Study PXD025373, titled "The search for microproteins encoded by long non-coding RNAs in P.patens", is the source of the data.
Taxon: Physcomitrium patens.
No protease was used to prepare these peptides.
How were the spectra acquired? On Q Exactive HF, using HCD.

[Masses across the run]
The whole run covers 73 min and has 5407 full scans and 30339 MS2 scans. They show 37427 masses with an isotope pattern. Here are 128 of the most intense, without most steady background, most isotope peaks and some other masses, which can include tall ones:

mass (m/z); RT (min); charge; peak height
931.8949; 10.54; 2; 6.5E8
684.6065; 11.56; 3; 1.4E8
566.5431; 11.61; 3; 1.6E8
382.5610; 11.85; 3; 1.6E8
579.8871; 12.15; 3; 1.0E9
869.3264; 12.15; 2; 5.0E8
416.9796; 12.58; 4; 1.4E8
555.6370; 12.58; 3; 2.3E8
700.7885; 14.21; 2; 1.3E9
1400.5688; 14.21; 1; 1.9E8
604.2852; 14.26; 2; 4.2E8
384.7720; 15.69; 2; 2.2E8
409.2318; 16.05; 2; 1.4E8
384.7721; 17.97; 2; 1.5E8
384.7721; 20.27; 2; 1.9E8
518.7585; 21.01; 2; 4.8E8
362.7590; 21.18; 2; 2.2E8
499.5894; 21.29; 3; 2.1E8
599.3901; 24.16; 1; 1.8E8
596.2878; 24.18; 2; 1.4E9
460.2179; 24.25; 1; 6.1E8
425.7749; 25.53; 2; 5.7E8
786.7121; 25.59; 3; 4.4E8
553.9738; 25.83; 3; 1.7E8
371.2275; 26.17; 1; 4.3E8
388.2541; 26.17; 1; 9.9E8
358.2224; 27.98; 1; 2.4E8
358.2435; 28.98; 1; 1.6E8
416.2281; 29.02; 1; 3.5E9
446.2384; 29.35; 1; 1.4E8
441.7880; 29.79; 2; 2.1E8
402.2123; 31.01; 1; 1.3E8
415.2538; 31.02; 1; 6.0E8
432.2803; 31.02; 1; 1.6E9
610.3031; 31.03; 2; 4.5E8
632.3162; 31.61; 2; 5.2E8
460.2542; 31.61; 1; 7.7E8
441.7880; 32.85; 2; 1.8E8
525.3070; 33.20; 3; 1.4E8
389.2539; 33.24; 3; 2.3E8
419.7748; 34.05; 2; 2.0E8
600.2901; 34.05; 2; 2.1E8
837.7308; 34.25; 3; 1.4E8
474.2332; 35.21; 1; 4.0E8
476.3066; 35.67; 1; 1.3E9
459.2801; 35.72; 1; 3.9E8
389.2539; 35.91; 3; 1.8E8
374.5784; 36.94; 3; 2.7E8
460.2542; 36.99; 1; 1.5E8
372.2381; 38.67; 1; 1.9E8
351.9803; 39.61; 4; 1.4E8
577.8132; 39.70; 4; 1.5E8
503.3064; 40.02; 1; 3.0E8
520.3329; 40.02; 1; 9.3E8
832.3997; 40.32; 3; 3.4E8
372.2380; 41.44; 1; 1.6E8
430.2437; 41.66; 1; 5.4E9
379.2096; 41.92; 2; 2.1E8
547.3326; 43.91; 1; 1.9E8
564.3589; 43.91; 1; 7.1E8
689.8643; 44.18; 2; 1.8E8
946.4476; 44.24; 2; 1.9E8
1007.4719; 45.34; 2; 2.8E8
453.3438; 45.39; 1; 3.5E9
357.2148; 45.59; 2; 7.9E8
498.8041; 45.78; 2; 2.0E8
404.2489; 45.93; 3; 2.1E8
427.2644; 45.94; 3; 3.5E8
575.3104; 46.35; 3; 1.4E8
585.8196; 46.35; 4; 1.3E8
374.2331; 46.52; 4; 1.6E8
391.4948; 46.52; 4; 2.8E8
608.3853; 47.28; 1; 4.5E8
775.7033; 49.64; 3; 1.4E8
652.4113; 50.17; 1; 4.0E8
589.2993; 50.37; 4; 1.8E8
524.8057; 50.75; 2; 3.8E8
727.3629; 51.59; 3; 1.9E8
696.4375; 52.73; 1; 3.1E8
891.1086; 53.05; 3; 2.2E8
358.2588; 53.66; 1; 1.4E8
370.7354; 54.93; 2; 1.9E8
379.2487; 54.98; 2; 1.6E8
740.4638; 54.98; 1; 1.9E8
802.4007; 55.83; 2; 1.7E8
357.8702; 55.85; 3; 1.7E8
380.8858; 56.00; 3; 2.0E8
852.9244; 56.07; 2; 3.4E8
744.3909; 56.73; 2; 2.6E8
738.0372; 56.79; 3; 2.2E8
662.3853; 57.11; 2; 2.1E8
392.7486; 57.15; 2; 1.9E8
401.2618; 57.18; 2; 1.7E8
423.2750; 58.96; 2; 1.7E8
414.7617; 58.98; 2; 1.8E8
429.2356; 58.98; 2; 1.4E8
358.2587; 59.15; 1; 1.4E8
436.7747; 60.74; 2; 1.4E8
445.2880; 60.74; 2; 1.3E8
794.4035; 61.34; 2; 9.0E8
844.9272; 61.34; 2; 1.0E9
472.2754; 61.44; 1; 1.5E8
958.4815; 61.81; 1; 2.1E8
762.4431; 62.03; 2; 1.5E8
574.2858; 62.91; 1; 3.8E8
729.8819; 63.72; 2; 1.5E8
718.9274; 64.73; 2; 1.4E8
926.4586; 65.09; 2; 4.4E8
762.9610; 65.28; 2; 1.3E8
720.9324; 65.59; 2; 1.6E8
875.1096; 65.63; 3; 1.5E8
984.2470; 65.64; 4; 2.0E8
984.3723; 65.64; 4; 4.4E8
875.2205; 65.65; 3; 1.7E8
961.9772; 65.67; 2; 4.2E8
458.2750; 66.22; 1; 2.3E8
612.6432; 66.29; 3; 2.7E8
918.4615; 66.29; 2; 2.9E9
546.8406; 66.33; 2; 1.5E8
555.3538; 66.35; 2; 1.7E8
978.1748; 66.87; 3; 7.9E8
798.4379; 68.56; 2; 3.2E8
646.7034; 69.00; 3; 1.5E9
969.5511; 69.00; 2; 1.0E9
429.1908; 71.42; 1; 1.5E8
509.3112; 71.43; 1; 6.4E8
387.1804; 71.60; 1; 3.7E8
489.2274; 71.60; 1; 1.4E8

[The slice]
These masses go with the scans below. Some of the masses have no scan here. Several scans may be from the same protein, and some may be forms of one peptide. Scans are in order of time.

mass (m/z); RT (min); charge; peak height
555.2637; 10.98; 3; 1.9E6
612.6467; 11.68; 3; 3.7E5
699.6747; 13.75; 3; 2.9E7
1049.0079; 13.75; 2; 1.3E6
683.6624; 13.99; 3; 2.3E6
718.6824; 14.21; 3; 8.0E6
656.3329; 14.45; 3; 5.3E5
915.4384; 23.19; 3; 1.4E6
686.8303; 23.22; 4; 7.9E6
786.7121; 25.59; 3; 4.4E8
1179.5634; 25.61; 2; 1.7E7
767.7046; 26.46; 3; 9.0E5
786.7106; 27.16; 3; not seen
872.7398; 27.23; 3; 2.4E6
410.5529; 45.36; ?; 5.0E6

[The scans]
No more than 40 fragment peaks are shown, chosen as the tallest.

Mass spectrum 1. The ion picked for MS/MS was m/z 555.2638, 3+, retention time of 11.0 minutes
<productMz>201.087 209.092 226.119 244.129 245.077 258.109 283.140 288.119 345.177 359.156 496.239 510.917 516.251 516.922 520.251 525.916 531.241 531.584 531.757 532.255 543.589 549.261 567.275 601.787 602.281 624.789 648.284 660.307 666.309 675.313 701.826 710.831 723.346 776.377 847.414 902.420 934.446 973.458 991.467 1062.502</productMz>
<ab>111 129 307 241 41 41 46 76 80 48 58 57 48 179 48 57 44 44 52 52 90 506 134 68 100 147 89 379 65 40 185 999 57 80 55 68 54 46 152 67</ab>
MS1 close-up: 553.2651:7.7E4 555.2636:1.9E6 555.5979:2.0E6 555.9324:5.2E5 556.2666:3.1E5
Peak annotations: 710.831 y15++ | 549.261 prec-H2O+++ | 660.307 y14++ | 226.119 b2-H2O | 244.129 b2 | 701.826 y15-H2O++ | 516.922 y16+++ | 991.467 y10 | 624.789 y13++ | 567.275 y12++ | 201.087 y2-H2O | 602.281 b6 | 648.284 y6 | 345.177 b3 | 776.377 y7 | 288.119 internal TAD | 1062.502 y11 | 496.239 y10++ | 723.346 b15++ | 847.414 y8 | 934.446 y9 | 532.255 y11++ isotope | 531.757 y11++ | 359.156 internal TADA | 973.458 y10-H2O | 531.241 b5 | 258.109 internal ADA | 245.077 internal DE
Candidate peptides:
* DKTADAAGSAKDKADEA (prob. 99%)
Protein: Uncharacterized protein (LOC112289950, A9SU25)

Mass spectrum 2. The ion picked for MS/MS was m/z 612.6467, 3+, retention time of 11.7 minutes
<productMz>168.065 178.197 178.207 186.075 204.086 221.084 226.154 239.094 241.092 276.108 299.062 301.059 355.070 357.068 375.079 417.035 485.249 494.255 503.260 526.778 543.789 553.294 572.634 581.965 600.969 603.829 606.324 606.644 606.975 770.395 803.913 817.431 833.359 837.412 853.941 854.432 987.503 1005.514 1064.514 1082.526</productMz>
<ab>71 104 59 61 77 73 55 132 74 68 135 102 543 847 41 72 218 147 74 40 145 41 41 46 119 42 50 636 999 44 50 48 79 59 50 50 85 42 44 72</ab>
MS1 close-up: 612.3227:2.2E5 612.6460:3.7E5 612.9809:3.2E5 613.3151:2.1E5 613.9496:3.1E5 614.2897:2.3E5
Peak annotations: 606.975 prec-NH3+++ | 606.644 prec-H2O+++ | 837.412 y8 | 803.913 y15++ | 854.432 y16++ | 770.395 b14-NH3++ | 526.778 b10-H2O++
Candidate peptides:
* QTKEQAGQKAQETKGFG (prob. 60%)
* other (prob. 40%)
Protein: Uncharacterized protein (LOC112289950, A9SU25), if the peptide is right

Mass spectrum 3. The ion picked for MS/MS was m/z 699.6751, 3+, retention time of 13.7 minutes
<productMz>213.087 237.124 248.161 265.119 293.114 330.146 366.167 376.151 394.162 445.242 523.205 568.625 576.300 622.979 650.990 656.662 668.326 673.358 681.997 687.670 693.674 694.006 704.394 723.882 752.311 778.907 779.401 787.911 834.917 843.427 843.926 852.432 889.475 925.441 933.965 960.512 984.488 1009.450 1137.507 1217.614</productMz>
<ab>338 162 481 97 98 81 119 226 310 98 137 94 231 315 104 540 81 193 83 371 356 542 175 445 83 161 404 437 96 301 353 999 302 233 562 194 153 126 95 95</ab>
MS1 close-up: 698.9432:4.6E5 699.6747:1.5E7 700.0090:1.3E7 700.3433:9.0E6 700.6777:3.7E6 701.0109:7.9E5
Peak annotations: 852.432 y15++ | 933.965 y16++ | 694.006 prec-NH3+++ | 656.662 y17+++ | 248.161 y2 | 723.882 y13++ | 787.911 y14++ | 779.401 y14-NH3++ | 693.674 prec-H2O+++ | 843.926 y15-NH3++ | 213.087 b2-H2O | 622.979 y16+++ | 394.162 b3 | 889.475 y8 | 843.427 y15-H2O++ | 925.441 b16++ | 576.300 y5 | 376.151 b3-H2O | 960.512 y9 | 673.358 y12++ | 704.394 y6 | 237.124 internal TY-CO | 778.907 y14-H2O++ | 984.488 y17++ | 523.205 b4 | 1009.450 b8 | 366.167 a3 | 445.242 y8++ | 293.114 internal YE | 265.119 internal TY | 1137.507 b9 | 1217.614 y11 | 568.625 y15+++ | 752.311 b6
Candidate peptides:
* (ac)-STYEQTKEQAGQKAQETK (prob. 99%)
Protein: Uncharacterized protein (LOC112289950, A9SU25)

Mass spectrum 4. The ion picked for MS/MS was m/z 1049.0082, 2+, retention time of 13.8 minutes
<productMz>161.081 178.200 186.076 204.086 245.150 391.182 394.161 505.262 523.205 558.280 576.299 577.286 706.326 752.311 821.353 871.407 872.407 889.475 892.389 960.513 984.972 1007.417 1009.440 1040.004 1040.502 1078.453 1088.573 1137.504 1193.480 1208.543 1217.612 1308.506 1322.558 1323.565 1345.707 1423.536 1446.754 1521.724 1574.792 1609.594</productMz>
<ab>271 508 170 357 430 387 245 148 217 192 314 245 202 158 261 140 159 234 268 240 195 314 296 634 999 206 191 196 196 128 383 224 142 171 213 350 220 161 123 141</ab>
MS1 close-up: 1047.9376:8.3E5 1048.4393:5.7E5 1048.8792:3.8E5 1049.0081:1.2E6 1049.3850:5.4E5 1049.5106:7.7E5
The same neutral mass as scan 3, in a different charge state and at about the same time. The peaks in common include that scan's b4, b6, b8, b9, y5, y8, y9 and y11.
Peak annotations: 1040.502 prec-NH3++ | 1040.004 prec-H2O++ | 1217.612 y11 | 576.299 y5 | 1009.440 b8 | 394.161 b3 | 960.513 y9 | 889.475 y8 | 1446.754 y13 | 523.205 b4 | 1345.707 y12 | 1137.504 b9 | 1088.573 y10 | 1521.724 b13 | 752.311 b6 | 505.262 y4 | 1208.543 b10
Candidate peptides:
* (ac)-STYEQTKEQAGQKAQETK (prob. 99%)
Protein: Uncharacterized protein (LOC112289950, A9SU25)

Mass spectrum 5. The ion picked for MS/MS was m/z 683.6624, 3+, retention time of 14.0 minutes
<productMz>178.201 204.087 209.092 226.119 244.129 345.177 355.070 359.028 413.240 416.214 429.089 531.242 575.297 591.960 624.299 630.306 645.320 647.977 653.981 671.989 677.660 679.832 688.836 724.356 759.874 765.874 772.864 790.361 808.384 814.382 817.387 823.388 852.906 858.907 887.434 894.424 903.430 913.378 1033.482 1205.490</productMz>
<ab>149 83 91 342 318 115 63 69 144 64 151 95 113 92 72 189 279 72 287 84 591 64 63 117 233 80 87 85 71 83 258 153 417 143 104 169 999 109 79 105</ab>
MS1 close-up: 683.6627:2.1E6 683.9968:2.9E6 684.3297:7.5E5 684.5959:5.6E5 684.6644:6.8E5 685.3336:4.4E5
Compared with scan 1, the neutral mass is about 385.20 Da heavier. Shared peaks include that scan's b2, b3 and b5. Shifted by that mass, divided by the ion's charge: that scan's y6 to 1033.482 (y10 here), y10++ to 688.836 (y14++ here), y11++ to 724.356 (y15++ here), y12++ to 759.874 (y16++ here), y13++ to 817.387 (y17++ here).
Peak annotations: 903.430 y19++ | 677.660 prec-H2O+++ | 852.906 y18++ | 226.119 b2-H2O | 244.129 b2 | 645.320 y20+++ | 817.387 y17++ | 759.874 y16++ | 894.424 y19-H2O++ | 823.388 b17++ | 724.356 y15++ | 345.177 b3 | 887.434 b18++ | 531.242 b5 | 790.361 y8 | 814.382 b17-H2O++ | 1033.482 y10 | 808.384 y17-H2O++ | 679.832 y14-H2O++ | 416.214 b4 | 688.836 y14++
Candidate peptides:
* DKTADAAGSAKDKADEAKDAA (prob. 99%)
Protein: Uncharacterized protein (LOC112289950, A9SU25)

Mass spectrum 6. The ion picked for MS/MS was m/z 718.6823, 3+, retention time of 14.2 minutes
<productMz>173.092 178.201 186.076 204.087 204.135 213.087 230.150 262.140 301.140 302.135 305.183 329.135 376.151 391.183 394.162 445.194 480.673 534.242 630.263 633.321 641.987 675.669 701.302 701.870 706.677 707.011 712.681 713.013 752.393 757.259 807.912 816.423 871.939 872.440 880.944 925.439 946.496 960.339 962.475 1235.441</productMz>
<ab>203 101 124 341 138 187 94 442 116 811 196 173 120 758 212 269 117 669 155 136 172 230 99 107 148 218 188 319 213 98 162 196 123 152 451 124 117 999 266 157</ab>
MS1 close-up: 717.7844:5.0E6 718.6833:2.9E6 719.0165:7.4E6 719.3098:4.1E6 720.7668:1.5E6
Against scan 3, the neutral mass is about 57.02 Da heavier. The peaks in common include scan 3's b3 and b16++. Shifted by that mass, divided by the ion's charge: scan 3's y2 to 305.183 (y3 here), y5 to 633.321 (y6 here), y8 to 946.496 (y9 here), y12++ to 701.870 (y13++ here), y13++ to 752.393 (y14++ here).
Peak annotations: 880.944 y16++ | 713.013 prec-NH3+++ | 962.475 y17++ | 675.669 y18+++ | 752.393 y14++ | 394.162 b3 | 305.183 y3 | 816.423 y15++ | 712.681 prec-H2O+++ | 213.087 b2-H2O | 641.987 y17+++ | 807.912 y15-NH3++ | 872.440 y16-H2O++ isotope | 204.135 y2 | 633.321 y6 | 925.439 b16++ | 871.939 y16-H2O++ | 376.151 b3-H2O | 946.496 y9 | 701.870 y13++
Candidate peptides:
* (ac)-STYEQTKEQAGQKAQETKG (prob. 99%)
Protein: Uncharacterized protein (LOC112289950, A9SU25)

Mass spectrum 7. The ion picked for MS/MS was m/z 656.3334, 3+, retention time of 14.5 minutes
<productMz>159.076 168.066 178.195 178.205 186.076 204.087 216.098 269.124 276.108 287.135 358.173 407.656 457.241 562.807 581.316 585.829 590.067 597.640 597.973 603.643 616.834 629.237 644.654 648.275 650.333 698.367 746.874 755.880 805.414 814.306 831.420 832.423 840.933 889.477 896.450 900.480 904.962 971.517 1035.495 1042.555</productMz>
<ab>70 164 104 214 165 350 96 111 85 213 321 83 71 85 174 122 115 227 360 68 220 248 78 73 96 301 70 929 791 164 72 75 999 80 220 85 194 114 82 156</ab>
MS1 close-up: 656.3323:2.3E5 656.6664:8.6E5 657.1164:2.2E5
Peak annotations: 840.933 y17++ | 755.880 y15++ | 805.414 y16++ | 358.173 b4 | 698.367 y14++ | 896.450 y18-NH3++ | 616.834 y13++ | 287.135 b3 | 904.962 y18++ | 581.316 y12++ | 269.124 b3-H2O | 650.333 prec-H2O+++ | 216.098 internal SQ | 889.477 y9 | 832.423 y17-NH3++ | 457.241 b5 | 159.076 b2 | 746.874 y15-H2O++ | 603.643 y18+++
Candidate peptides:
* ASQAVDYAGSKAQDAKSAAK (prob. 90%)
Protein: Uncharacterized protein (LOC112289950, A9SU25)

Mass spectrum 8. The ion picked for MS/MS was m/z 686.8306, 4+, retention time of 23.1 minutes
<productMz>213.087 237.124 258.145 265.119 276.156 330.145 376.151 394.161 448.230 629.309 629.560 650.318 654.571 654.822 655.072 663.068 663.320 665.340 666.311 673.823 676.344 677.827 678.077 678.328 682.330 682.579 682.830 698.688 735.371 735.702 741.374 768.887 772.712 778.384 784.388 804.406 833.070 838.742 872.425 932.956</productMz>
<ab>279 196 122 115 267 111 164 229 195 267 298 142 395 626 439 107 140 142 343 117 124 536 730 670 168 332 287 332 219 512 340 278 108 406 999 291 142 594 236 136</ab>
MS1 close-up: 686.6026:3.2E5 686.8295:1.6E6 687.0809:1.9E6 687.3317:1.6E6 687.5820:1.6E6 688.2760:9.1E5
Relative to scan 6, this peptide measures about 590.27 Da heavier. Recurring here: that scan's b3. Moved by the same mass, divided by the ion's charge: that scan's y17+++ to 838.742 (y22+++ here), y18+++ to 872.425 (y23+++ here).
Peak annotations: 784.388 y21+++ | 654.822 y23++++ isotope | 838.742 y22+++ | 655.072 y23++++ 2nd isotope | 654.571 y23++++ | 666.311 y6 | 741.374 y20+++ | 698.688 y19+++ | 682.579 prec-NH3++++ | 629.560 y22++++ isotope | 804.406 y15++ | 682.830 prec-NH3++++ isotope | 213.087 b2-H2O | 768.887 y14++ | 276.156 y2 | 629.309 y22++++ | 872.425 y23+++ | 394.161 b3 | 237.124 internal TY-CO | 448.230 y8++ | 682.330 prec-H2O++++ | 376.151 b3-H2O | 932.956 y17++ | 676.344 y12++ | 258.145 y2-H2O | 265.119 internal TY
Candidate peptides:
* (ac)-STYEQTKEQAGQKAQETKGFGEEK (prob. 99%)
Protein: Uncharacterized protein (LOC112289950, A9SU25)

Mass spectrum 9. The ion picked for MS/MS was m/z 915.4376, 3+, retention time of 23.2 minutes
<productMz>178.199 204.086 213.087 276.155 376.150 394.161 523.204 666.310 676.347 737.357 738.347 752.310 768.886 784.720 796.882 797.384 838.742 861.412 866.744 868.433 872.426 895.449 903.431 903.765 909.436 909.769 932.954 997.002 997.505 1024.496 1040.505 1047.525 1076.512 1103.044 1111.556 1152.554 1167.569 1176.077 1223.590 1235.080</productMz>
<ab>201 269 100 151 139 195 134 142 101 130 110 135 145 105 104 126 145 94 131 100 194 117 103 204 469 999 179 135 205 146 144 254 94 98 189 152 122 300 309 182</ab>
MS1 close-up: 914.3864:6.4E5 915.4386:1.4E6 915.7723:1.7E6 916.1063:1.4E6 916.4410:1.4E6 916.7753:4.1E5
Same neutral mass as scan 8, in a different charge state and at about the same time. The peaks in common include that scan's b3, y2, y6, y12++, y14++, y17++, y22+++ and y23+++.
Peak annotations: 909.769 prec-NH3+++ | 909.436 prec-H2O+++ | 1223.590 y11 | 1176.077 y21++ | 1047.525 y19++ | 997.505 y18++ isotope | 394.161 b3 | 872.426 y23+++ | 1111.556 y20++ | 1235.080 b22++ | 932.954 y17++ | 1152.554 y10 | 276.155 y2 | 1024.496 y9 | 838.742 y22+++ | 768.886 y14++ | 666.310 y6 | 376.150 b3-H2O | 997.002 y18++ | 752.310 b6 | 523.204 b4 | 797.384 b14++ isotope | 1167.569 y21-NH3++ | 895.449 y8 | 796.882 b14++ | 676.347 y12++ | 868.433 y16++ | 213.087 b2-H2O | 1103.044 y20-NH3++
Candidate peptides:
* (ac)-STYEQTKEQAGQKAQETKGFGEEK (prob. 99%)
Protein: Uncharacterized protein (LOC112289950, A9SU25)

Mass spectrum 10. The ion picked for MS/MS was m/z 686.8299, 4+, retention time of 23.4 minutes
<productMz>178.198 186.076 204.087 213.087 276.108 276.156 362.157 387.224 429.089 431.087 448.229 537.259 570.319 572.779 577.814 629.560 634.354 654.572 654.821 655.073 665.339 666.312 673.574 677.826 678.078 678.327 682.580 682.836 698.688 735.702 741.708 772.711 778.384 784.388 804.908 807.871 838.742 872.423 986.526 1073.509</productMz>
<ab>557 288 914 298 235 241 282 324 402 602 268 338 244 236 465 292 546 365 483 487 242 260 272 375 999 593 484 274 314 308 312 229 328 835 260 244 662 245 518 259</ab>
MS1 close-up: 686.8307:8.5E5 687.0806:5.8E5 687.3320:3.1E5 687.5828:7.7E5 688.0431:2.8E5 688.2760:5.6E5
Same neutral mass as scan 9, in a different charge state and at about the same time. The peaks in common include scan 9's y2, y6, y22+++ and y23+++.
Peak annotations: 784.388 y21+++ | 838.742 y22+++ | 655.073 y23++++ 2nd isotope | 682.580 prec-NH3++++ | 654.821 y23++++ isotope | 654.572 y23++++ | 698.688 y19+++ | 213.087 b2-H2O | 682.836 prec-NH3++++ isotope | 448.229 y8++ | 666.312 y6 | 872.423 y23+++ | 276.156 y2
Candidate peptides:
* (ac)-STYEQTKEQAGQKAQETKGFGEEK (prob. 90%)
Protein: Uncharacterized protein (LOC112289950, A9SU25)

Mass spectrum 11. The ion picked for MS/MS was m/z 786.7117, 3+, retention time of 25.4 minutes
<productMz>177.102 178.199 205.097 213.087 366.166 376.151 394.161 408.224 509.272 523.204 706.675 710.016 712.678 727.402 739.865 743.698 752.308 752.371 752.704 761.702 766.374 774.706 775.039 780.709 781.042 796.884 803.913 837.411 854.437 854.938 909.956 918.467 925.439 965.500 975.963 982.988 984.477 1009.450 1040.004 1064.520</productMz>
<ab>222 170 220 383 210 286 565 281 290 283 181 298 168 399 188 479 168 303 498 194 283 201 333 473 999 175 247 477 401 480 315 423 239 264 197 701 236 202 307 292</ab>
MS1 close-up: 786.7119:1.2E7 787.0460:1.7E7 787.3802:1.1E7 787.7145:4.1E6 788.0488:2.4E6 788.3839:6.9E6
Relative to scan 6, the neutral mass is about 204.09 Da heavier. Shared peaks include that scan's b3 and b16++. Moved by the same mass, divided by the ion's charge: scan 6's y2 to 408.224 (y4 here), y3 to 509.272 (y5 here), y6 to 837.411 (y8 here), y13++ to 803.913 (y15++ here), y14++ to 854.437 (y16++ here).
Peak annotations: 781.042 prec-NH3+++ | 982.988 y18++ | 394.161 b3 | 854.938 y16++ isotope | 743.698 y20+++ | 837.411 y8 | 780.709 prec-H2O+++ | 918.467 y17++ | 854.437 y16++ | 213.087 b2-H2O | 909.956 y17-NH3++ | 1040.004 b18++ | 710.016 y19+++ | 1064.520 y19++ | 509.272 y5 | 376.151 b3-H2O | 523.204 b4 | 766.374 y7 | 408.224 y4 | 965.500 y9 | 803.913 y15++ | 925.439 b16++ | 205.097 y2-H2O | 366.166 a3 | 1009.450 b8 | 975.963 b17++ | 739.865 y14++ | 796.884 b14++ | 752.308 b6
Candidate peptides:
* (ac)-STYEQTKEQAGQKAQETKGFG (prob. 99%)
Protein: Uncharacterized protein (LOC112289950, A9SU25)

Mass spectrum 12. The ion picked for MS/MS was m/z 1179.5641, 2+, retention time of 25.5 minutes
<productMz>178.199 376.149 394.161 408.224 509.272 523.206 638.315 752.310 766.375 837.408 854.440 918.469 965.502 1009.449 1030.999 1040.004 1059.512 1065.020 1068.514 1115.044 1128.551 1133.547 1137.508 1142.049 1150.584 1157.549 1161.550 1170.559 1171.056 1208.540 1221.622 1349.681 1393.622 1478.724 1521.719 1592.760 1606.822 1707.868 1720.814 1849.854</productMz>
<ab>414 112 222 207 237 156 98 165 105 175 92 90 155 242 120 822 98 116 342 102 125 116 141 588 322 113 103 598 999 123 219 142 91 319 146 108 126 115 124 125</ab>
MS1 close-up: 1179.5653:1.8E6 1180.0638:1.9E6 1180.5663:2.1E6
Same neutral mass as scan 11, at another charge and at about the same time. Recurring here: scan 11's b18++, y4, y5, y7, y8, y9, y16++ and y17++.
Peak annotations: 1171.056 prec-NH3++ | 1040.004 b18++ | 1170.559 prec-H2O++ | 1142.049 b20++ | 1068.514 b19++ | 1150.584 y11 | 1478.724 y14 | 1009.449 b8 | 509.272 y5 | 394.161 b3 | 1221.622 y12 | 408.224 y4 | 837.408 y8 | 752.310 b6 | 523.206 b4 | 965.502 y9 | 1521.719 b13 | 1349.681 y13 | 1137.508 b9 | 1606.822 y15 | 1849.854 b16 | 1720.814 b15 | 1208.540 b10 | 1030.999 b18-H2O++ | 1707.868 y16 | 376.149 b3-H2O | 1592.760 b14 | 766.375 y7 | 1115.044 y20++ | 1059.512 b19-H2O++ | 638.315 y6 | 854.440 y16++ | 1393.622 b12 | 918.469 y17++
Candidate peptides:
* (ac)-STYEQTKEQAGQKAQETKGFG (prob. 99%)
Protein: Uncharacterized protein (LOC112289950, A9SU25)

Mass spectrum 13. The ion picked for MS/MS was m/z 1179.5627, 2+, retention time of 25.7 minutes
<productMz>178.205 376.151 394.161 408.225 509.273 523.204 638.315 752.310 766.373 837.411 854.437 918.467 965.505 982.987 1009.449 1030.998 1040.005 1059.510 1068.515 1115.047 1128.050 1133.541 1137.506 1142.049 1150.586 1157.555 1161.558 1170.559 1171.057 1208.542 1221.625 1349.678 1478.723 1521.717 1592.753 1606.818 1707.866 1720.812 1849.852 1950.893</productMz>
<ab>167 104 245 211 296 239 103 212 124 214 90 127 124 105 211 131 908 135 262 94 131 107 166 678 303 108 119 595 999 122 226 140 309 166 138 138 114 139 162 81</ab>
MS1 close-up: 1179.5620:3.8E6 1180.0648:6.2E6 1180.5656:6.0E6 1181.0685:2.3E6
Same neutral mass as scan 11, at another charge and at about the same time. Shared peaks include scan 11's y4, y5, y7, y8, y9, y16++, y17++ and y18++.
Peak annotations: 1171.057 prec-NH3++ | 1040.005 b18++ | 1142.049 b20++ | 1170.559 prec-H2O++ | 1478.723 y14 | 1150.586 y11 | 509.273 y5 | 1068.515 b19++ | 394.161 b3 | 523.204 b4 | 1221.625 y12 | 837.411 y8 | 752.310 b6 | 408.225 y4 | 1009.449 b8 | 1521.717 b13 | 1137.506 b9 | 1849.852 b16 | 1349.678 y13 | 1720.812 b15 | 1606.818 y15 | 1592.753 b14 | 1059.510 b19-H2O++ | 1030.998 b18-H2O++ | 918.467 y17++ | 965.505 y9 | 766.373 y7 | 1208.542 b10 | 1707.866 y16 | 982.987 y18++ | 376.151 b3-H2O | 638.315 y6 | 1115.047 y20++ | 854.437 y16++ | 1950.893 b17
Candidate peptides:
* (ac)-STYEQTKEQAGQKAQETKGFG (prob. 99%)
Protein: Uncharacterized protein (LOC112289950, A9SU25)

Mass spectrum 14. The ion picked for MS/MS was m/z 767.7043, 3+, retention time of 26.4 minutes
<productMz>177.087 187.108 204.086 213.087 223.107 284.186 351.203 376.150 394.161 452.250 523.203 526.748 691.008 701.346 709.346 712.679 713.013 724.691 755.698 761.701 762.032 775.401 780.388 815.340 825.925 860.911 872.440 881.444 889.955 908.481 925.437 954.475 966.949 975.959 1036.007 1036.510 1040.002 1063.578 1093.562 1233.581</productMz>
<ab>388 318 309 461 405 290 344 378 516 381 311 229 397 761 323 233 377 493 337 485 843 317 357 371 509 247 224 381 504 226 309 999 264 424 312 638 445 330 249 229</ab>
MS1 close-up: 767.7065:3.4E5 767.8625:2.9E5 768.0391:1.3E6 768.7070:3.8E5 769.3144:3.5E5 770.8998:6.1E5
Compared with scan 13, this peptide measures about 57.02 Da lighter. Shared peaks include scan 13's b3, b4 and b18++. Moved by the same mass: scan 13's y4 to 351.203 (y3 here), y5 to 452.250 (y4 here), y7 to 709.346 (y6 here), y8 to 780.388 (y7 here), y9 to 908.481 (y8 here).
Peak annotations: 954.475 y17++ | 762.032 prec-NH3+++ | 1036.510 y18++ isotope | 394.161 b3 | 825.925 y15++ | 889.955 y16++ | 724.691 y19+++ | 761.701 prec-H2O+++ | 213.087 b2-H2O | 1040.002 b18++ | 975.959 b17++ | 223.107 y2 | 691.008 y18+++ | 452.250 y4 | 881.444 y16-NH3++ | 376.150 b3-H2O | 780.388 y7 | 351.203 y3 | 709.346 y6 | 775.401 y14++ | 1036.007 y18++ | 523.203 b4 | 925.437 b16++ | 966.949 b17-H2O++ | 1093.562 y10 | 860.911 b15++ | 908.481 y8
Candidate peptides:
* (ac)-STYEQTKEQAGQKAQETKGF (prob. 99%)
Protein: Uncharacterized protein (LOC112289950, A9SU25)

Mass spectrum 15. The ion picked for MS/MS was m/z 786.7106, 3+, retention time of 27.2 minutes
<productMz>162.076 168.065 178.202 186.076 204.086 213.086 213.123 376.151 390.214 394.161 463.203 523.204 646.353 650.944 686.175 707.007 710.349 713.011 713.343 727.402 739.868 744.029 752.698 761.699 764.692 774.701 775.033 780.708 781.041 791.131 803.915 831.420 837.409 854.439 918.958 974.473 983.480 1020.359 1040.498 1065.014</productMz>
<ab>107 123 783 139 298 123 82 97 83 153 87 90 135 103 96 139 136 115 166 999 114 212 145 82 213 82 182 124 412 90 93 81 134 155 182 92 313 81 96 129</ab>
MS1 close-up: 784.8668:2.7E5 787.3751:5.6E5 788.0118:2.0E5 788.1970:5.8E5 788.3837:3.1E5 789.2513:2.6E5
Same neutral mass as scan 13, in a different charge state. The peaks in common include that scan's b3, b4, y8 and y16++.
Peak annotations: 781.041 prec-NH3+++ | 854.439 y16++ | 394.161 b3 | 837.409 y8 | 780.708 prec-H2O+++ | 213.086 b2-H2O | 739.868 y14++ | 376.151 b3-H2O | 803.915 y15++ | 974.473 y18-NH3++ | 523.204 b4 | 390.214 y4-H2O
Candidate peptides:
* (ac)-STYEQTKEQAGQKAQETKGFG (prob. 90%)
Protein: Uncharacterized protein (LOC112289950, A9SU25)

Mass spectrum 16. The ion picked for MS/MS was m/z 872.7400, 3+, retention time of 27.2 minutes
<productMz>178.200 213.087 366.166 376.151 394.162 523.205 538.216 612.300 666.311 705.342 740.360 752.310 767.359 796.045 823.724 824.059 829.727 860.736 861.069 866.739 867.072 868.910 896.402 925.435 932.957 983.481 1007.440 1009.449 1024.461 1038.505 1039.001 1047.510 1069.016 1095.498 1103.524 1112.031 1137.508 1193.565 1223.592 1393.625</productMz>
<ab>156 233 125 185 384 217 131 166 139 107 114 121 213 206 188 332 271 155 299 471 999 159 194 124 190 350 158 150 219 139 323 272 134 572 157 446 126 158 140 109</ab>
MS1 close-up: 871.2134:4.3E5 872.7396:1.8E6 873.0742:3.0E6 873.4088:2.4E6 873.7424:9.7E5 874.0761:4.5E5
Relative to scan 10, the neutral mass is about 128.09 Da lighter. Shifted by that mass, divided by the ion's charge: scan 10's y6 to 538.216 (y5 here), y22+++ to 796.045 (y21+++ here), y23+++ to 829.727 (y22+++ here).
Peak annotations: 867.072 prec-NH3+++ | 1095.498 y10 | 866.739 prec-H2O+++ | 1112.031 y20++ | 394.162 b3 | 983.481 y18++ | 1039.001 y19-NH3++ | 1047.510 y19++ | 829.727 y22+++ | 213.087 b2-H2O | 1024.461 y9 | 523.205 b4 | 767.359 y7 | 796.045 y21+++ | 896.402 y8 | 932.957 y17++ | 376.151 b3-H2O | 612.300 y11++ | 868.910 y16++ | 1193.565 y21++ | 1007.440 y9-NH3 | 1103.524 y20-NH3++ | 1009.449 b8 | 1223.592 y11 | 1038.505 y19-H2O++ | 666.311 y6 | 538.216 y5 | 1137.508 b9 | 366.166 a3 | 925.435 b16++ | 752.310 b6 | 740.360 y14++ | 1393.625 b12
Candidate peptides:
* (ac)-STYEQTKEQAGQKAQETKGFGEE (prob. 99%)
Protein: Uncharacterized protein (LOC112289950, A9SU25)

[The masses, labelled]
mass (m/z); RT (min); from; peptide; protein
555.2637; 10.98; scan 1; DKTADAAGSAKDKADEA; Uncharacterized protein (A9SU25)
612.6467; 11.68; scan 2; QTKEQAGQKAQETKGFG (uncertain); Uncharacterized protein (A9SU25), if the peptide is right
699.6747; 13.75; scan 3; (ac)-STYEQTKEQAGQKAQETK; Uncharacterized protein (A9SU25)
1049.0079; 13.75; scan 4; (ac)-STYEQTKEQAGQKAQETK; Uncharacterized protein (A9SU25)
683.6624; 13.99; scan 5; DKTADAAGSAKDKADEAKDAA; Uncharacterized protein (A9SU25)
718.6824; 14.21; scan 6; (ac)-STYEQTKEQAGQKAQETKG; Uncharacterized protein (A9SU25)
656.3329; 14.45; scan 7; ASQAVDYAGSKAQDAKSAAK; Uncharacterized protein (A9SU25)
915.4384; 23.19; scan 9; (ac)-STYEQTKEQAGQKAQETKGFGEEK; Uncharacterized protein (A9SU25)
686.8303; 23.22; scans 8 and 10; (ac)-STYEQTKEQAGQKAQETKGFGEEK; Uncharacterized protein (A9SU25)
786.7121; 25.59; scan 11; (ac)-STYEQTKEQAGQKAQETKGFG; Uncharacterized protein (A9SU25)
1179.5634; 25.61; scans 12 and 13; (ac)-STYEQTKEQAGQKAQETKGFG; Uncharacterized protein (A9SU25)
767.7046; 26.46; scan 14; (ac)-STYEQTKEQAGQKAQETKGF; Uncharacterized protein (A9SU25)
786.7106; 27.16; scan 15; (ac)-STYEQTKEQAGQKAQETKGFG; Uncharacterized protein (A9SU25)
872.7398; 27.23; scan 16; (ac)-STYEQTKEQAGQKAQETKGFGEE; Uncharacterized protein (A9SU25)
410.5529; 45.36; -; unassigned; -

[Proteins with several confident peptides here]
- Scans 1, 3, 4, 5, 6, 7, 8, 9, 10, 11, 12, 13, 14, 15 and 16: 9 peptides of Uncharacterized protein (LOC112289950, A9SU25). These scans cover residues 2-25, 44-63 and 71-91 of its 190 residues. Scan 2 may belong here too.